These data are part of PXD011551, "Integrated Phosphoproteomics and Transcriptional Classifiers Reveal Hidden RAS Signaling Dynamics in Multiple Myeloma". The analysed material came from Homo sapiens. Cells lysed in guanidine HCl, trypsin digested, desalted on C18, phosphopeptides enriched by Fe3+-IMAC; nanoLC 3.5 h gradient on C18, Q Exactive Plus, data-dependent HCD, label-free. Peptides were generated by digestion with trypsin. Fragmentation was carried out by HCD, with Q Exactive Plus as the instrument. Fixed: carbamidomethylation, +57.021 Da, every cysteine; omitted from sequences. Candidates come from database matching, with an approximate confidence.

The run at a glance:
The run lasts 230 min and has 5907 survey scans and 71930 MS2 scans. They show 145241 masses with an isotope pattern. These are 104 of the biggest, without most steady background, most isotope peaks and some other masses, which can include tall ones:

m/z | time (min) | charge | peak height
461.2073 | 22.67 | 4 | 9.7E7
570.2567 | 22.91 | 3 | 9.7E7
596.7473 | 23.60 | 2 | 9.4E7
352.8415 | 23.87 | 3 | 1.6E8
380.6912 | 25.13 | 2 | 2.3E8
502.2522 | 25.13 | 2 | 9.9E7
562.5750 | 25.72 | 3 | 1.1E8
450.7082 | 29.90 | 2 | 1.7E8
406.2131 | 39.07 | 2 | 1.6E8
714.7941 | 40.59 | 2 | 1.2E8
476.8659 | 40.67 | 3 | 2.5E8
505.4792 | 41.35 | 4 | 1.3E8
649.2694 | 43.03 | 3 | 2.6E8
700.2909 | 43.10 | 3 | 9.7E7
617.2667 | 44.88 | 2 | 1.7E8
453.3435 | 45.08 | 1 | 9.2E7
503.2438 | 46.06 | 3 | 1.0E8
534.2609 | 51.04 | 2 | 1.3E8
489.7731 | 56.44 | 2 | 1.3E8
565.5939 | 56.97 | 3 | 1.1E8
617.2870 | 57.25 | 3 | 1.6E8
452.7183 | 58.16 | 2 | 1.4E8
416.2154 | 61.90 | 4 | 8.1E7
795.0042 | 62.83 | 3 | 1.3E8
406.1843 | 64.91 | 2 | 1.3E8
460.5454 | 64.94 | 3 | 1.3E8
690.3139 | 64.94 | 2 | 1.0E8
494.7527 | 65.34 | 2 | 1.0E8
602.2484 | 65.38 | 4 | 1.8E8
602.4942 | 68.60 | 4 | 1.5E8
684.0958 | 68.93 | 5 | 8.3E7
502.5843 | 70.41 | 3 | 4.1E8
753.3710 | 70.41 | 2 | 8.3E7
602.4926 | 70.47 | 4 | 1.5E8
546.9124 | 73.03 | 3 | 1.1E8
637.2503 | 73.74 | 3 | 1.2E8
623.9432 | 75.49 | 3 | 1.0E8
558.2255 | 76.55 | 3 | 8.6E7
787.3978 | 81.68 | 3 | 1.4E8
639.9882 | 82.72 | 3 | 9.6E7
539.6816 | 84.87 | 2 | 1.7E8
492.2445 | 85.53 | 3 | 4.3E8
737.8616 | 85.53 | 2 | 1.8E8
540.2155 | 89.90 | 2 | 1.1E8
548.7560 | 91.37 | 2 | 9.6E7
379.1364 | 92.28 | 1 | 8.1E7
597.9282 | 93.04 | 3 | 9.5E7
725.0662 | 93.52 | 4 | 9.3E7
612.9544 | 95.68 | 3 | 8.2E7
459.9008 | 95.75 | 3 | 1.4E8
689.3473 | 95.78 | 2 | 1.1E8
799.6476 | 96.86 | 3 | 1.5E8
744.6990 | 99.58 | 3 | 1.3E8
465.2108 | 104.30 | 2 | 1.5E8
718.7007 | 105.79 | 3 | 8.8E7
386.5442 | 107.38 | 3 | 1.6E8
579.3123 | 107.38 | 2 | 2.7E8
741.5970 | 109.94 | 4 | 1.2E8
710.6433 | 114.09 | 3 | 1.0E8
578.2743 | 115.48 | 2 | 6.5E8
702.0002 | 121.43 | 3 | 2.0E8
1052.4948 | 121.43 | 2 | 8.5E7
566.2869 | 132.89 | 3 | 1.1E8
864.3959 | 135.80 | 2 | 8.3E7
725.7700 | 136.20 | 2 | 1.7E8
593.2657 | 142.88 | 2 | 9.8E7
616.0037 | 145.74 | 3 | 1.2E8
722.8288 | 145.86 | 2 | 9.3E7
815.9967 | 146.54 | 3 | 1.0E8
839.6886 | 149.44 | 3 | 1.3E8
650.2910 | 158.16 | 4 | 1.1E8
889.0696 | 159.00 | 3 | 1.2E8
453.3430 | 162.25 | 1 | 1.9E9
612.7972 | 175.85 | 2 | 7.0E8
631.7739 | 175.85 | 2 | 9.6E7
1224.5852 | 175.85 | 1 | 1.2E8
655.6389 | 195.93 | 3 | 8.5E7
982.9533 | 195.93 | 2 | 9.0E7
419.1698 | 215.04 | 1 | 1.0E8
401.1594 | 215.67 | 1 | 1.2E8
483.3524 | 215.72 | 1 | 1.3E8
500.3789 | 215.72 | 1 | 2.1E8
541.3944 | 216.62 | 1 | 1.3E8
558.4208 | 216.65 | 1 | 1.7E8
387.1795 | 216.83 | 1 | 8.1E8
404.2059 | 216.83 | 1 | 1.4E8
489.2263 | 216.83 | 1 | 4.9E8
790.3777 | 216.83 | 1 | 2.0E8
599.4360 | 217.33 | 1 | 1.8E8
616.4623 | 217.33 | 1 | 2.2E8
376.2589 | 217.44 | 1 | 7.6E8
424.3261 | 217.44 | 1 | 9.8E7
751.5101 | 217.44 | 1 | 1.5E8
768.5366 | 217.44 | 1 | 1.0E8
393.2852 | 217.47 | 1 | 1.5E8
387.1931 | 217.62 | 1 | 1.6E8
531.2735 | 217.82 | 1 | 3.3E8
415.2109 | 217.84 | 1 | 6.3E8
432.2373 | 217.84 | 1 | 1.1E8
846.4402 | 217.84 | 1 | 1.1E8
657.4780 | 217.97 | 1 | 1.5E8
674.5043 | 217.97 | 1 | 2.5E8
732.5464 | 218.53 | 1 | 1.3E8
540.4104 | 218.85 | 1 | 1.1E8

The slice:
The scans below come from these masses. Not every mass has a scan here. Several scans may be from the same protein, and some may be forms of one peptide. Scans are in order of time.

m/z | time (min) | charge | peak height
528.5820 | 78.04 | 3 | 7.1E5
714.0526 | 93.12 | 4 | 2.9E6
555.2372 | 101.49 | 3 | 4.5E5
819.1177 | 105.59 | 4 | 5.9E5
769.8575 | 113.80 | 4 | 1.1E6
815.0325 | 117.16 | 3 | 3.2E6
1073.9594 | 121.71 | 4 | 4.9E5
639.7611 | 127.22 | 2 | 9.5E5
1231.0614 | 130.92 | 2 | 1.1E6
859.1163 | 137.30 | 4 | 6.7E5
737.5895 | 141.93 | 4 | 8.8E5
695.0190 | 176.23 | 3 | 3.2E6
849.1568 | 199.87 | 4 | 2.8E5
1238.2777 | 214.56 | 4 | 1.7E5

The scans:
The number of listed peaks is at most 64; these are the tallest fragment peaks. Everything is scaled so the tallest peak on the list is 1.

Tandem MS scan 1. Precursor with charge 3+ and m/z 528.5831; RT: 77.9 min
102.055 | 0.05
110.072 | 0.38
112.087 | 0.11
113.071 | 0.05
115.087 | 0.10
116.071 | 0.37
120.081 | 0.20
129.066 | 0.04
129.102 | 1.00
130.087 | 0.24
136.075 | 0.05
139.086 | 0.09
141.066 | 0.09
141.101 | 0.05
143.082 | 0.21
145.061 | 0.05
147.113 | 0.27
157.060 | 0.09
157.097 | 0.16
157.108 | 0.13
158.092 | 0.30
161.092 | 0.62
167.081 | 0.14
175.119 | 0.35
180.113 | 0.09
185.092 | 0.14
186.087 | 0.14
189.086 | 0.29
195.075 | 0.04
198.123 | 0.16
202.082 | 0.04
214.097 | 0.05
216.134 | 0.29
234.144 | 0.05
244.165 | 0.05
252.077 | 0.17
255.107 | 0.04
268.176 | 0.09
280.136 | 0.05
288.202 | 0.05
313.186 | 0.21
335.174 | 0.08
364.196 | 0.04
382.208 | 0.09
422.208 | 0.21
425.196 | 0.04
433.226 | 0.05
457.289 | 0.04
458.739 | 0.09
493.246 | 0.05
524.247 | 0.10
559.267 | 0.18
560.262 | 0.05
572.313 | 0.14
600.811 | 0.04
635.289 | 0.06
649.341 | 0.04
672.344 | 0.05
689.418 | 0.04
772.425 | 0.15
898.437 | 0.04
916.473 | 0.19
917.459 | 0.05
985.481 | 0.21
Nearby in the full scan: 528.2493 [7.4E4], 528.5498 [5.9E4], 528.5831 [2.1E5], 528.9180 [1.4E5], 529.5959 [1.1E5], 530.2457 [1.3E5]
Identified fragments: 110.072 imm H; 120.081 imm F; 129.102 y1-H2O+; 130.087 y1-NH3+; 147.113 y1+; 161.092 a2+; 189.086 b2+; 280.136 y5++; 313.186 PSK internal; 335.174 y3+; 422.208 y4+; 458.739 y8++; 493.246 y9-H3PO4++; 559.267 y5+; 600.811 y11-H3PO4++; 649.341 y12-H3PO4++; 672.344 y6+; 916.473 y8+; 985.481 y9-H3PO4+
Top hit: TSPSKS(ph)PFLHSGMK
Conf.: high
Next best: n/a

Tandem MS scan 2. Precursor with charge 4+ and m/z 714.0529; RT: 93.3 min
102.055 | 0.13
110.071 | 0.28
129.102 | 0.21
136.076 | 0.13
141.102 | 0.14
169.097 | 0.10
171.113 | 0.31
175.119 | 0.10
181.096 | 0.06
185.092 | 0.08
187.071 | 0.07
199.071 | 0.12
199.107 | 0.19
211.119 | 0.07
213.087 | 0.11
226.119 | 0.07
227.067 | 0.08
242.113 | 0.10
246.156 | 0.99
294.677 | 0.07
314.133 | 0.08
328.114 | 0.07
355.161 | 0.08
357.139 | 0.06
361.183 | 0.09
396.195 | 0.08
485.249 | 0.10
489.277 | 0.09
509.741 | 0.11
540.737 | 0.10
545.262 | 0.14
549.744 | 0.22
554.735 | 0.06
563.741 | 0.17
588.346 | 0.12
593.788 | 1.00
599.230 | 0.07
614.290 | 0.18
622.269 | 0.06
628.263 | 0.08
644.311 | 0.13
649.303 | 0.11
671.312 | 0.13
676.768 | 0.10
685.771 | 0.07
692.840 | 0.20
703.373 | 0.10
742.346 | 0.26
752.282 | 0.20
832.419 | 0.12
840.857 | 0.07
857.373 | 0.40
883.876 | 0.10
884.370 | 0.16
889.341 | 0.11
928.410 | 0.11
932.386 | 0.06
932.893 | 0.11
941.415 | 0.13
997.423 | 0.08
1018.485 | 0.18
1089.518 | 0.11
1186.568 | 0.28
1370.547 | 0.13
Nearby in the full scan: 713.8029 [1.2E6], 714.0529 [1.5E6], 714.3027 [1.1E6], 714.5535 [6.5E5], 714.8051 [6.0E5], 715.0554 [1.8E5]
Identified fragments: 102.055 imm E; 141.102 PA-CO internal; 169.097 PA internal; 171.113 PT-CO internal; 175.119 y1+; 181.096 y3++; 185.092 DP-CO internal; 187.071 EG internal; 199.107 PT internal; 211.119 b2-NH3+; 213.087 DP internal; 226.119 PAG internal; 246.156 y2+; 294.677 y5++; 314.133 DPT internal; 355.161 PAGE internal; 361.183 y3+; 396.195 y11+++; 485.249 b4+; 489.277 y4+; 509.741 y9++; 545.262 y10++; 563.741 b11-H3PO4++; 588.346 y5+; 593.788 y11++; 599.230 PAGEED internal; 614.290 b5+; 628.263 b12-H3PO4++; 644.311 y12++; 671.312 b6+; 685.771 b13-H3PO4++; 692.840 y13++; 703.373 y6+; 742.346 b7+; 832.419 y7+; 857.373 b8+; 928.410 b9+; 997.423 b10-H3PO4+; 1018.485 y9+; 1089.518 y10+; 1186.568 y11+; 1370.547 b13-H3PO4+
Top hit: ARQEEGADAS(ph)EEDPTPAGEEDVKDAR via the M+1 peak
Conf.: fairly high
Next best: n/a

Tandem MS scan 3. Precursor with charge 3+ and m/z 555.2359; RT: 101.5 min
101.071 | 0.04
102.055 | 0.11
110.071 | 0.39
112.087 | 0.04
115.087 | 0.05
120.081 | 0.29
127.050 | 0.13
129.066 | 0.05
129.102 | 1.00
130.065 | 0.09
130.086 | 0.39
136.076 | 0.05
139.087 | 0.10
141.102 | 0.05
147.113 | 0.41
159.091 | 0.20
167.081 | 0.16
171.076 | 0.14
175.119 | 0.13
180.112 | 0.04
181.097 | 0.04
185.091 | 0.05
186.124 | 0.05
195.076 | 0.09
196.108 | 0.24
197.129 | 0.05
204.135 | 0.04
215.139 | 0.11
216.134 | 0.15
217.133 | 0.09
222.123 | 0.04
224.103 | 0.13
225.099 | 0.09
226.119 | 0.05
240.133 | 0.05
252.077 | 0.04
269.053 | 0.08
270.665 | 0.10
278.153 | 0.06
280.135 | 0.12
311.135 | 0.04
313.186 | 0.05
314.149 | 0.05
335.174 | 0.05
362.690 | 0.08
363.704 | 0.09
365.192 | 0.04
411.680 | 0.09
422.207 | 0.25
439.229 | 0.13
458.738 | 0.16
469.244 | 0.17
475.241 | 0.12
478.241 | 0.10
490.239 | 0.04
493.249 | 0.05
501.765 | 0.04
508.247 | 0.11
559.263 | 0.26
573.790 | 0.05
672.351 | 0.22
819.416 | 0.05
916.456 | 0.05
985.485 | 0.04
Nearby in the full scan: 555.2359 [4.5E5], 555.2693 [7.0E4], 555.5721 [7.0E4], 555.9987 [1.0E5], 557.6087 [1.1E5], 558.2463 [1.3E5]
Against scan 1, this peptide measures about 79.96 Da heavier. Shared peaks include scan 1's y1+, y3+, y4+, y5+, y5++, y6+ and y8++. Shifted by that mass: scan 1's b2+ to 269.053.
Identified fragments: 110.071 imm H; 120.081 imm F; 129.102 y1-H2O+; 130.086 y1-NH3+; 147.113 y1+; 171.076 b2-H3PO4+; 269.053 b2+; 278.153 y2+; 280.135 y5++; 313.186 PSK internal; 335.174 y3+; 422.207 y4+; 458.738 y8++; 493.249 y9-H3PO4++; 559.263 y5+; 672.351 y6+; 819.416 y7+; 985.485 y9-H3PO4+
Top hit: TS(ph)PSKS(ph)PFLHSGMK
Conf.: fairly high
Next best: n/a

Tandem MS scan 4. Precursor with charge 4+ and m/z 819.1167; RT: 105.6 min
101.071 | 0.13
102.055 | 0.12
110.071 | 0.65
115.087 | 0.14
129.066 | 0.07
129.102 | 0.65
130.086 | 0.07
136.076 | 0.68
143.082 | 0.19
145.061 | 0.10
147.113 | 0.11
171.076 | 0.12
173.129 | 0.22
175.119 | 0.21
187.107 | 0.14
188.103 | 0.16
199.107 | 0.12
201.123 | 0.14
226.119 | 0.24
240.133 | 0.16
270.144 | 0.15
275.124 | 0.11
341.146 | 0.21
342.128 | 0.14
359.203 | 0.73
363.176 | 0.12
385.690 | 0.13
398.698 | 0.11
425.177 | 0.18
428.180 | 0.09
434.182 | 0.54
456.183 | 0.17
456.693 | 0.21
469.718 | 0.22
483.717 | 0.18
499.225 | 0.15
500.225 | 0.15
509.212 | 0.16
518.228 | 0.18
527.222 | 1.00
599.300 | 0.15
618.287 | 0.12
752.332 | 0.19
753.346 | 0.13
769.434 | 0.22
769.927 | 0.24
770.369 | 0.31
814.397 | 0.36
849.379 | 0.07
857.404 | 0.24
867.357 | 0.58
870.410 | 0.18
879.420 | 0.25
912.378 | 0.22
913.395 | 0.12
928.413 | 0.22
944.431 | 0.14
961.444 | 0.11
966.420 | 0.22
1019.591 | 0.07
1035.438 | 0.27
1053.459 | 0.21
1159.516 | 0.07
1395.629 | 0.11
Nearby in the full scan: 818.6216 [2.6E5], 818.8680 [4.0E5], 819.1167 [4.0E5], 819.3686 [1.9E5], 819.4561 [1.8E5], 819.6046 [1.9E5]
Identified fragments: 101.071 imm Q; 110.071 imm H; 136.076 imm Y; 145.061 b2+; 173.129 SL-CO internal; 175.119 y1+; 187.107 VS internal; 199.107 PT internal; 201.123 SL internal; 226.119 PQ internal; 275.124 HH internal; 341.146 PQD internal; 359.203 y3+; 363.176 PQH internal; 425.177 b9-H2O++; 434.182 b9++; 456.183 b5+; 456.693 y8++; 483.717 b10++; 499.225 a6+; 500.225 a6+ 13C; 509.212 b6-H2O+; 518.228 b11-H2O++; 527.222 b6+; 599.300 PQHHV internal; 618.287 b13-H2O++; 752.332 b8+; 814.397 y8-H3PO4+; 867.357 b9+; 879.420 y17-H3PO4++; 912.378 y8+; 928.413 y17++; 966.420 b10+; 1035.438 b11-H2O+; 1053.459 b11+
Top hit: SGSSHAPQDVSLSYPQHHVGNSSPTSTS(ph)PSR via the M+2 peak
Conf.: low
Next best: SGSSHAPQDVSLSYPQHHVGNSSPTS(ph)TSPSR via the M+2 peak, very low; SGSSHAPQDVSLSYPQHHVGNSSPTST(ph)SPSR via the M+2 peak, very low; SGSSHAPQDVSLSYPQHHVGNSSPT(ph)STSPSR via the M+2 peak, very low

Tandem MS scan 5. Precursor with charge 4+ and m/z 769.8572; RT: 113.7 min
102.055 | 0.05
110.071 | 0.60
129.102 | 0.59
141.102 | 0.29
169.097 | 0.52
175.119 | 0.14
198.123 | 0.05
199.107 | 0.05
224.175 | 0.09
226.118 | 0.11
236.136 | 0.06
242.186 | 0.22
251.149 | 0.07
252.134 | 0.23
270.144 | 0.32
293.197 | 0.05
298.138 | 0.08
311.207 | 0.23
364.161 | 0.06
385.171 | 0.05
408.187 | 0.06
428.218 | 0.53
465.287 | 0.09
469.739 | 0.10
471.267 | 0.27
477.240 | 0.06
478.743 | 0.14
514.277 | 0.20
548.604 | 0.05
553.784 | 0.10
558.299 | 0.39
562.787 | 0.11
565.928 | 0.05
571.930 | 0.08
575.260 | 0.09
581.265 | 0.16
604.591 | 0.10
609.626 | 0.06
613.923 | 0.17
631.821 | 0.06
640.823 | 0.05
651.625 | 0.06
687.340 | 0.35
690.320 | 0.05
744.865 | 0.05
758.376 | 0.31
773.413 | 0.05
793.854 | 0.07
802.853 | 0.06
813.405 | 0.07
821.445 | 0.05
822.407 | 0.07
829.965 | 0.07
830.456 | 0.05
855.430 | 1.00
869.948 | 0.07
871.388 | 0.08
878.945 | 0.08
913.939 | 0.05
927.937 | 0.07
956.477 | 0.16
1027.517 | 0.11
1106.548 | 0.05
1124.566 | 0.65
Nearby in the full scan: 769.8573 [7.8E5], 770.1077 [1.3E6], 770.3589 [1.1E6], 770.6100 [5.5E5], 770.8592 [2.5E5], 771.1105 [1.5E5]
Identified fragments: 102.055 imm E; 110.071 imm H; 141.102 PA-CO internal; 169.097 PA internal; 175.119 y1+; 199.107 TP internal; 224.175 b2-H2O+; 236.136 y4++; 242.186 b2+; 251.149 HL internal; 252.134 PAT-H2O internal; 270.144 PAT internal; 298.138 PAE internal; 311.207 b3-H3PO4+; 364.161 PEH internal; 385.171 PAES internal; 428.218 y8++; 469.739 y9-H2O++; 471.267 y4+; 478.743 y9++; 514.277 b9-H3PO4++; 553.784 y11-H2O++; 558.299 y5+; 562.787 y11++; 613.923 b15+++; 687.340 y6+; 758.376 y7+; 773.413 b6-NH3+; 855.430 y8+; 871.388 b15-H3PO4++; 956.477 y9+; 1027.517 y10+; 1106.548 y11-H2O+; 1124.566 y11+
Top hit: LKS(ph)PKRPAS(ph)PSS(ph)PEHLPATPAESPAQR
Conf.: medium
Next best: LKS(ph)PKRPAS(ph)PS(ph)SPEHLPATPAESPAQR, very low; LKS(ph)PKRPASPS(ph)S(ph)PEHLPATPAESPAQR, very low

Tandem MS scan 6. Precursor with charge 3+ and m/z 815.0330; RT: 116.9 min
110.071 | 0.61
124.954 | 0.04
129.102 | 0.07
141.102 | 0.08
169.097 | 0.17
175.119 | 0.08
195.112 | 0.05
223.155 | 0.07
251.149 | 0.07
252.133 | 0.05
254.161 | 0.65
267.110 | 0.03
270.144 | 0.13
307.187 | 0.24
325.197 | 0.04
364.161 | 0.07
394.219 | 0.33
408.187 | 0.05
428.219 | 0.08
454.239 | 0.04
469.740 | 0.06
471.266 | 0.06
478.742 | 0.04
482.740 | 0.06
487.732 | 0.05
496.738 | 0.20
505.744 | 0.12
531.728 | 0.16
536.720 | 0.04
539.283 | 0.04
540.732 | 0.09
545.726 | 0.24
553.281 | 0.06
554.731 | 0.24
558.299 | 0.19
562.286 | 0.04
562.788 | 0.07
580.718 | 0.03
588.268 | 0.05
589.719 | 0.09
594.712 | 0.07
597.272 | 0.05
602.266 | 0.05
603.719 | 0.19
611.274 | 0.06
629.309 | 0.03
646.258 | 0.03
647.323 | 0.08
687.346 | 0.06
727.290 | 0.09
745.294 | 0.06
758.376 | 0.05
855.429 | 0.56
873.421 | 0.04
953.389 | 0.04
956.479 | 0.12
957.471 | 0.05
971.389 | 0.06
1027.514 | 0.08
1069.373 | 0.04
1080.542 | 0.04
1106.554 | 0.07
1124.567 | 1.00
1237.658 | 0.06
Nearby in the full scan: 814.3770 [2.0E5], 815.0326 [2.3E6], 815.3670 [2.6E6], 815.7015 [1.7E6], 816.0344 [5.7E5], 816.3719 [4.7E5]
Identified fragments: 110.071 imm H; 141.102 PA-CO internal; 169.097 PA internal; 175.119 y1+; 223.155 HL-CO internal; 251.149 HL internal; 252.133 PAT-H2O internal; 254.161 b2+; 267.110 EH internal; 270.144 PAT internal; 307.187 b3-H2O+; 325.197 b3+; 364.161 PEH internal; 394.219 b4-H3PO4+; 428.219 y8++; 454.239 y4-NH3+; 469.740 y9-H2O++; 471.266 y4+; 478.742 y9++; 505.744 y10-NH3++; 554.731 b10-H3PO4++; 558.299 y5+; 562.788 y11++; 594.712 b10-H2O++; 603.719 b10++; 611.274 b11-H3PO4++; 687.346 y6+; 745.294 b7-H3PO4+; 758.376 y7+; 855.429 y8+; 956.479 y9+; 971.389 b9-H3PO4+; 1027.514 y10+; 1069.373 b9+; 1106.554 y11-H2O+; 1124.567 y11+; 1237.658 y12+
Top hit: RPAS(ph)PSS(ph)PEHLPATPAESPAQR
Conf.: medium
Next best: RPAS(ph)PS(ph)SPEHLPATPAESPAQR, very low; RPASPS(ph)S(ph)PEHLPATPAESPAQR, very low

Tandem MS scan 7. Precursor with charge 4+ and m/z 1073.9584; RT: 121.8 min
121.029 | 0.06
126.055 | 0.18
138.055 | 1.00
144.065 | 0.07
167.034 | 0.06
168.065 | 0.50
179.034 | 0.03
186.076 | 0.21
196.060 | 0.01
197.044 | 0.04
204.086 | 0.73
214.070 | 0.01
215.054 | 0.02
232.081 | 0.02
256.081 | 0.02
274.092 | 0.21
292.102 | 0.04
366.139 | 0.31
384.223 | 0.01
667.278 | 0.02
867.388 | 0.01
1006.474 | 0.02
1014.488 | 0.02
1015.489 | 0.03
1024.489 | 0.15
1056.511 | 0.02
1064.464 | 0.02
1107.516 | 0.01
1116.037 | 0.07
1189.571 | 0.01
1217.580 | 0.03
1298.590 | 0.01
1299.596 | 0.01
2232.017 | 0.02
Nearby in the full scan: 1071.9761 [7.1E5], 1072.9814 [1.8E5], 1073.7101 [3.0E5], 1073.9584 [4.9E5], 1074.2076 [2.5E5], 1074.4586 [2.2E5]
Identified fragments: no ion series assigned
Top hit: not identified

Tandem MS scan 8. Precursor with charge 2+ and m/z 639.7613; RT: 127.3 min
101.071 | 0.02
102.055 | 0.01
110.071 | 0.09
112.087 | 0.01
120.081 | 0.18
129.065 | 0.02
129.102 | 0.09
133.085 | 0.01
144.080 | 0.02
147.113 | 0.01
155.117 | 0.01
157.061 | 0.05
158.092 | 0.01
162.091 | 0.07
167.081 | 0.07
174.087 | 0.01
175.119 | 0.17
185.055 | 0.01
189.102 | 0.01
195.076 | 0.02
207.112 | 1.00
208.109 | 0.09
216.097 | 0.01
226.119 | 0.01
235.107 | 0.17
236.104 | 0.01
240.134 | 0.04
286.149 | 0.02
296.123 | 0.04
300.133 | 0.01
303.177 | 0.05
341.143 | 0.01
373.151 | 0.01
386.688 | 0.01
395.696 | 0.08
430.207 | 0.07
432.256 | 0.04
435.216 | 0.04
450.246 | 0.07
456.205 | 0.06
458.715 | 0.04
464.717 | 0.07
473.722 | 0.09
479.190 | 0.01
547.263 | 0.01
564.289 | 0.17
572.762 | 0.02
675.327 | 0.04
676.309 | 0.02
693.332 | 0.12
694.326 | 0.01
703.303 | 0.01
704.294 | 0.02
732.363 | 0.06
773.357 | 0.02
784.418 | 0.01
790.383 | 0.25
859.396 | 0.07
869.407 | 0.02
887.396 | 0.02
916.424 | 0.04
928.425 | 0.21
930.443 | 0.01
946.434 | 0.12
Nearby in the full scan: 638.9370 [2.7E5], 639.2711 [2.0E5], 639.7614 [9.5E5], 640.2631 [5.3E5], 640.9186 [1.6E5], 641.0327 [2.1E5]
Identified fragments: 101.071 imm Q; 102.055 imm E; 112.087 imm R-NH3; 120.081 imm F; 158.092 y1-NH3+; 175.119 y1+; 207.112 a2+; 235.107 b2+; 286.149 y2-NH3+; 303.177 y2+; 341.143 PEN internal; 386.688 y6-H2O++; 395.696 y6++; 430.207 y7-H3PO4++; 450.246 y3+; 473.722 y8-H3PO4++; 479.190 y7++; 547.263 y4-NH3+; 564.289 y4+; 675.327 y5-H2O+; 676.309 y5-NH3+; 693.332 y5+; 773.357 y6-NH3+; 790.383 y6+; 859.396 y7-H3PO4+; 946.434 y8-H3PO4+
Top hit: SFSS(ph)PENFQR
Conf.: high
Next best: n/a

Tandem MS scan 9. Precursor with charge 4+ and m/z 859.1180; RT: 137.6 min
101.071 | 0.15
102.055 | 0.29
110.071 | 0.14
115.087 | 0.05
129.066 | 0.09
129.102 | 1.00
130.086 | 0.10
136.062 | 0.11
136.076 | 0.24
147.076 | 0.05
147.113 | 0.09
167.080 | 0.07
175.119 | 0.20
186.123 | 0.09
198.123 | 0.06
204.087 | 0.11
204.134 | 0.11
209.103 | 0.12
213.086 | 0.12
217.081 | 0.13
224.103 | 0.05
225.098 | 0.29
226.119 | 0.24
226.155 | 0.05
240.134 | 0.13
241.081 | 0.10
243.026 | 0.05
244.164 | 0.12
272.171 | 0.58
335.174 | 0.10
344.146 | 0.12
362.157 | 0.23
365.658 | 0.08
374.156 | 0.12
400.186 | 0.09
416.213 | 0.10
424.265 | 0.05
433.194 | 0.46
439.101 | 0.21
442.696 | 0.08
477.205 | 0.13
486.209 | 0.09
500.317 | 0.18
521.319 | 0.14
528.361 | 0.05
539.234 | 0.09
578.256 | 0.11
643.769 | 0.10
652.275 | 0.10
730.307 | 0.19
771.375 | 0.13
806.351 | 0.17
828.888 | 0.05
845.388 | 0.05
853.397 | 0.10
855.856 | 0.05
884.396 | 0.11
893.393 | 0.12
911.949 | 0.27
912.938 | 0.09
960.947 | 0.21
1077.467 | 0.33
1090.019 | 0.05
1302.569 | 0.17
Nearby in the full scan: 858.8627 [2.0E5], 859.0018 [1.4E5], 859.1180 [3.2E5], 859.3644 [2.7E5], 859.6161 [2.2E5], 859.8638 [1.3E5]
Identified fragments: 101.071 imm Q; 110.071 imm H; 129.102 y1-H2O+; 130.086 y1-NH3+; 147.113 y1+; 186.123 y2-H2O+; 198.123 QP-CO internal; 204.134 y2+; 209.103 HA internal; 225.098 b2+; 226.119 QP internal; 335.174 y3+; 344.146 b3-H2O+; 362.157 b3+; 365.658 b7-H3PO4++; 433.194 b4+; 442.696 b9-H3PO4++; 486.209 b10-H3PO4++; 539.234 y10++; 578.256 y5+; 643.769 b15-H3PO4++; 730.307 b7-H3PO4+; 806.351 y7+; 855.856 y15++; 893.393 y8+; 911.949 y17-H3PO4++; 960.947 y17++; 1077.467 y10+; 1090.019 y22-H3PO4++; 1302.569 y12+
Top hit: SHHAPMS(ph)PGSSGGGGQPLART(ph)PQPSSPMDQMGK via the M+1 peak
Conf.: high
Next best: n/a

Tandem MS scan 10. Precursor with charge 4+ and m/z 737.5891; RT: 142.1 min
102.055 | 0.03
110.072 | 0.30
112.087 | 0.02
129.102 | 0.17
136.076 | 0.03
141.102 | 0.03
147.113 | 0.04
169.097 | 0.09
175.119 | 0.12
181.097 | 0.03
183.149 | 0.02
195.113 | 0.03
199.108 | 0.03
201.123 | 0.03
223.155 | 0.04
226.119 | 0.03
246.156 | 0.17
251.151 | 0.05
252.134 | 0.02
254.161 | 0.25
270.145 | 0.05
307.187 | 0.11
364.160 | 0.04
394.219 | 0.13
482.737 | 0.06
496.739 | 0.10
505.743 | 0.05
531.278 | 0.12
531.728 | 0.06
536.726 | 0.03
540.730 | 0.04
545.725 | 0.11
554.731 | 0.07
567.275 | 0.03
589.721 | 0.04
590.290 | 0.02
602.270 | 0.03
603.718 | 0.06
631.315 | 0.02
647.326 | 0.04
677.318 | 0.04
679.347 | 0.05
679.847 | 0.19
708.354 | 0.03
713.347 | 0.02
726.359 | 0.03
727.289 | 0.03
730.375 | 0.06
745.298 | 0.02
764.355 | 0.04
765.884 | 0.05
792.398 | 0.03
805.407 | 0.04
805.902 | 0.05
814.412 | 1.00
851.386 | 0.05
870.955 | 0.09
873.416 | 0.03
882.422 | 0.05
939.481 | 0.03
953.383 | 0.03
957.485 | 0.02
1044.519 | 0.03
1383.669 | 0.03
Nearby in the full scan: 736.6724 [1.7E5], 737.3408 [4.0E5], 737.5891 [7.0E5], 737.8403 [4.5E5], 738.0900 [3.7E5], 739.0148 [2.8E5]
Identified fragments: 102.055 imm E; 110.072 imm H; 112.087 imm R-NH3; 141.102 PA-CO internal; 169.097 PA internal; 175.119 y1+; 181.097 TP-H2O internal; 199.108 TP internal; 223.155 HL-CO internal; 246.156 y2+; 251.151 HL internal; 252.134 PAT-H2O internal; 254.161 b2+; 270.145 PAT internal; 307.187 b3-H2O+; 364.160 PEH internal; 394.219 b4-H3PO4+; 531.278 y9++; 554.731 b10-H3PO4++; 567.275 PATPAE internal; 603.718 b10++; 631.315 y11++; 679.847 y12++; 730.375 y13++; 745.298 b7-H3PO4+; 765.884 y14++; 805.407 y15-H2O++; 805.902 y15-NH3++; 814.412 y15++; 870.955 y16++; 939.481 y17++; 957.485 y8-NH3+; 1044.519 y9-NH3+
Top hit: RPAS(ph)PSS(ph)PEHLPATPAESPAQRFEAR via the M+1 peak
Conf.: medium
Next best: RPAS(ph)PS(ph)SPEHLPATPAESPAQRFEAR via the M+1 peak, very low

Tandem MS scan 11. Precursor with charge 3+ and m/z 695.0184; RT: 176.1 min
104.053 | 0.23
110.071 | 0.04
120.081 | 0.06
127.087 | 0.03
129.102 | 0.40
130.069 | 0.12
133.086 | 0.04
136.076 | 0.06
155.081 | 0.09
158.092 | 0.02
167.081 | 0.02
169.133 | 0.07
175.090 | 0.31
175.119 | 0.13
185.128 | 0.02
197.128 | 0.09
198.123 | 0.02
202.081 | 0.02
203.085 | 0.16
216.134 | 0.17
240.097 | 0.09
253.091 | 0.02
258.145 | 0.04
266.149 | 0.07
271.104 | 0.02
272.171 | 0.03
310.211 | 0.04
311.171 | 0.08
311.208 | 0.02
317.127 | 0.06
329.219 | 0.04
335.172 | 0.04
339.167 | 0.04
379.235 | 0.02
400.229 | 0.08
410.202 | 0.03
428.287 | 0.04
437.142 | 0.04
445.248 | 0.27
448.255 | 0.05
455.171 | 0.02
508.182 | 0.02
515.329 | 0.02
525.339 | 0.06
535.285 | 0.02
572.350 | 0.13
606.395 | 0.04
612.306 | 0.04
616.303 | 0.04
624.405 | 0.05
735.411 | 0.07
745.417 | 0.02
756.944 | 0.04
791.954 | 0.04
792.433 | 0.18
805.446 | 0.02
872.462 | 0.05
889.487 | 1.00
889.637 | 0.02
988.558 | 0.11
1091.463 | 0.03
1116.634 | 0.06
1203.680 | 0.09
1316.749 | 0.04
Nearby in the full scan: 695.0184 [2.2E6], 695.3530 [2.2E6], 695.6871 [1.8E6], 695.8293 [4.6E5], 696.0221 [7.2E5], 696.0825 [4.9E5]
Identified fragments: 104.053 imm M; 127.087 PG-CO internal; 136.076 imm Y; 155.081 PG internal; 158.092 y1-NH3+; 169.133 PV-CO internal; 175.090 a2+; 175.119 y1+; 197.128 PV internal; 198.123 SK-H2O internal; 202.081 NS internal; 203.085 b2+; 216.134 SK internal; 310.211 PVL internal; 311.208 LSK-H2O internal; 317.127 b3+; 329.219 LSK internal; 428.287 VLSK internal; 445.248 y8++; 515.329 y4+; 525.339 PVLSK internal; 572.350 y5+; 616.303 PGYGLQ internal; 624.405 PVLSKV internal; 735.411 y6+; 756.944 y14++; 792.433 y7+; 872.462 y8-NH3+; 889.487 y8+; 988.558 y9+; 1203.680 y11+
Top hit: MANSS(ph)PVLSKVPGYGLQVR
Conf.: medium
Next best: MANS(ph)SPVLSKVPGYGLQVR, very low

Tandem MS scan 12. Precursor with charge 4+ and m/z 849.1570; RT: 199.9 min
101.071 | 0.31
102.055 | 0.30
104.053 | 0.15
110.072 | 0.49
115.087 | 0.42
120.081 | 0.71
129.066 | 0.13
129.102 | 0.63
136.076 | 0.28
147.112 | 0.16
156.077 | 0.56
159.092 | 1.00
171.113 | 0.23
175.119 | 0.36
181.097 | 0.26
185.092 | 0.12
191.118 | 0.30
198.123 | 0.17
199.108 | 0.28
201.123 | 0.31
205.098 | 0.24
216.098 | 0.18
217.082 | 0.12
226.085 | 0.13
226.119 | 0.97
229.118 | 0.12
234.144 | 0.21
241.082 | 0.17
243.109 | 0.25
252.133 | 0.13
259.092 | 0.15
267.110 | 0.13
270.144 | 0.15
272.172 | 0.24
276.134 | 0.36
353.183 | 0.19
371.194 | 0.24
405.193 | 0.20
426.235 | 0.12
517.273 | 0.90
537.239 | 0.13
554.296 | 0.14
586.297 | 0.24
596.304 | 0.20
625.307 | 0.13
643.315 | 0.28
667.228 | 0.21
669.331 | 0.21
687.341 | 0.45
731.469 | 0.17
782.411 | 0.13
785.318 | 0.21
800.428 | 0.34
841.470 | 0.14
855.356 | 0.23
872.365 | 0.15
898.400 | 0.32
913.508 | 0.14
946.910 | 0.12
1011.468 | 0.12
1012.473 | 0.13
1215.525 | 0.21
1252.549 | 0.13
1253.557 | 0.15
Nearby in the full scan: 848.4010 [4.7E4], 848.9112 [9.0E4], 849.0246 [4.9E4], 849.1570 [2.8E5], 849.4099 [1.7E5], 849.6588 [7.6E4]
Identified fragments: 101.071 imm Q; 104.053 imm M; 120.081 imm F; 175.119 y1+; 205.098 b2+; 216.098 GGT internal; 243.109 AGGG internal; 252.133 PTA-H2O internal; 270.144 PTA internal; 276.134 b3+; 371.194 PTAT internal; 426.235 PTLN internal; 517.273 y5+; 554.296 PTLNQ internal; 586.297 y6-H3PO4+; 596.304 PQPTAT internal; 687.341 y7-H3PO4+; 785.318 y7+; 800.428 y8-H3PO4+; 872.365 b11-H2O+; 898.400 y8+; 913.508 y9-H3PO4+; 1215.525 b16-H2O+
Top hit: FGAMGGGGPSAAGGGTPQPTATPTLNQLLTS(ph)PSSAR via the M+1 peak
Conf.: low
Next best: n/a

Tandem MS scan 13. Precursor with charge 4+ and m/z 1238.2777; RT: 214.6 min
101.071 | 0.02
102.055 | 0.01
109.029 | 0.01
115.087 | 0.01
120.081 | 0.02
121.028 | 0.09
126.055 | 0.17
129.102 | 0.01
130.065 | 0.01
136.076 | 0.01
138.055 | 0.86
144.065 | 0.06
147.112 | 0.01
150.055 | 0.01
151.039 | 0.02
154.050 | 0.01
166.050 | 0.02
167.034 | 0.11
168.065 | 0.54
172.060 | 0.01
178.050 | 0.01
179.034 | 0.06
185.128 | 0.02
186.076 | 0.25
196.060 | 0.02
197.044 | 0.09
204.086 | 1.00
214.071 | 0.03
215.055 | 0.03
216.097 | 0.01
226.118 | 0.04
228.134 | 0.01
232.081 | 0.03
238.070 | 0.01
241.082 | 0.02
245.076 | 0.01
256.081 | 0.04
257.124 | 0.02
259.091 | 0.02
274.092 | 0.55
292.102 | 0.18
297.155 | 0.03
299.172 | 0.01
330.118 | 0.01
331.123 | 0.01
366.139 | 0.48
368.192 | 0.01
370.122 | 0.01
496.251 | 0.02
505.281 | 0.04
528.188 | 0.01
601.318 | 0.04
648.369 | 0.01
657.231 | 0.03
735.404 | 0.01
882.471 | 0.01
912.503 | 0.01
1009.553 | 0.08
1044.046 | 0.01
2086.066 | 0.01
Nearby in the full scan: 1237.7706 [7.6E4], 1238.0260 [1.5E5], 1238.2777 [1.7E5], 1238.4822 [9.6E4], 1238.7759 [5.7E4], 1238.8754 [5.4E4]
Identified fragments: no ion series assigned
Top hit: no confident match

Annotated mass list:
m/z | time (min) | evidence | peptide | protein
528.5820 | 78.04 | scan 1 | TSPSKS(ph)PFLHSGMK | ARID1A
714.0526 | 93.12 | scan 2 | ARQEEGADAS(ph)EEDPTPAGEEDVKDAR via the M+1 peak | ERICH1
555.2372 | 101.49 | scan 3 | TS(ph)PSKS(ph)PFLHSGMK | ARID1A
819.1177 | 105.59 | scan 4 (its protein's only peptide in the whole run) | SGSSHAPQDVSLSYPQHHVGNSSPTSTS(ph)PSR via the M+2 peak (site uncertain) | RBM7 (rests on one peptide)
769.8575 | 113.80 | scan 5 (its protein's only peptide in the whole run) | LKS(ph)PKRPAS(ph)PSS(ph)PEHLPATPAESPAQR (site uncertain) | SUDS3 (rests on one peptide)
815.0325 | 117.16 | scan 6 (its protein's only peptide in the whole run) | RPAS(ph)PSS(ph)PEHLPATPAESPAQR (site uncertain) | SUDS3 (rests on one peptide)
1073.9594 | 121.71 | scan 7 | unknown | -
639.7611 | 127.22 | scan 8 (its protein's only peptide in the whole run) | SFSS(ph)PENFQR | RBM7 (rests on one peptide)
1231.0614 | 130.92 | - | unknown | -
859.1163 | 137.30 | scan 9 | SHHAPMS(ph)PGSSGGGGQPLART(ph)PQPSSPMDQMGK via the M+1 peak | ARID1A
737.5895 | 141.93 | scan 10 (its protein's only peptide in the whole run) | RPAS(ph)PSS(ph)PEHLPATPAESPAQRFEAR via the M+1 peak (site uncertain) | SUDS3 (rests on one peptide)
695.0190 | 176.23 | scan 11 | MANSS(ph)PVLSKVPGYGLQVR (site uncertain) | CWC25
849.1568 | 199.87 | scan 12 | FGAMGGGGPSAAGGGTPQPTATPTLNQLLTS(ph)PSSAR via the M+1 peak (uncertain) | ARID1A, if the peptide is right
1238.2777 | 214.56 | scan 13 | unknown | -

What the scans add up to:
- Scans 1, 3 and 9: 2 peptides of AT-rich interactive domain-containing protein 1A (ARID1A, O14497). These scans cover residues 357-389 and 1599-1612 of its 2285 residues. Scan 12 may belong here too.
- Scans 4 and 8: 2 peptides of RNA-binding protein 7 (RBM7, Q9Y580). These scans cover residues 86-116 and 134-143 of its 266 residues.
- Scans 5, 6 and 10: 3 peptides of Sin3 histone deacetylase corepressor complex component SDS3 (SUDS3, Q9H7L9). These scans cover residues 226-256 of its 328 residues.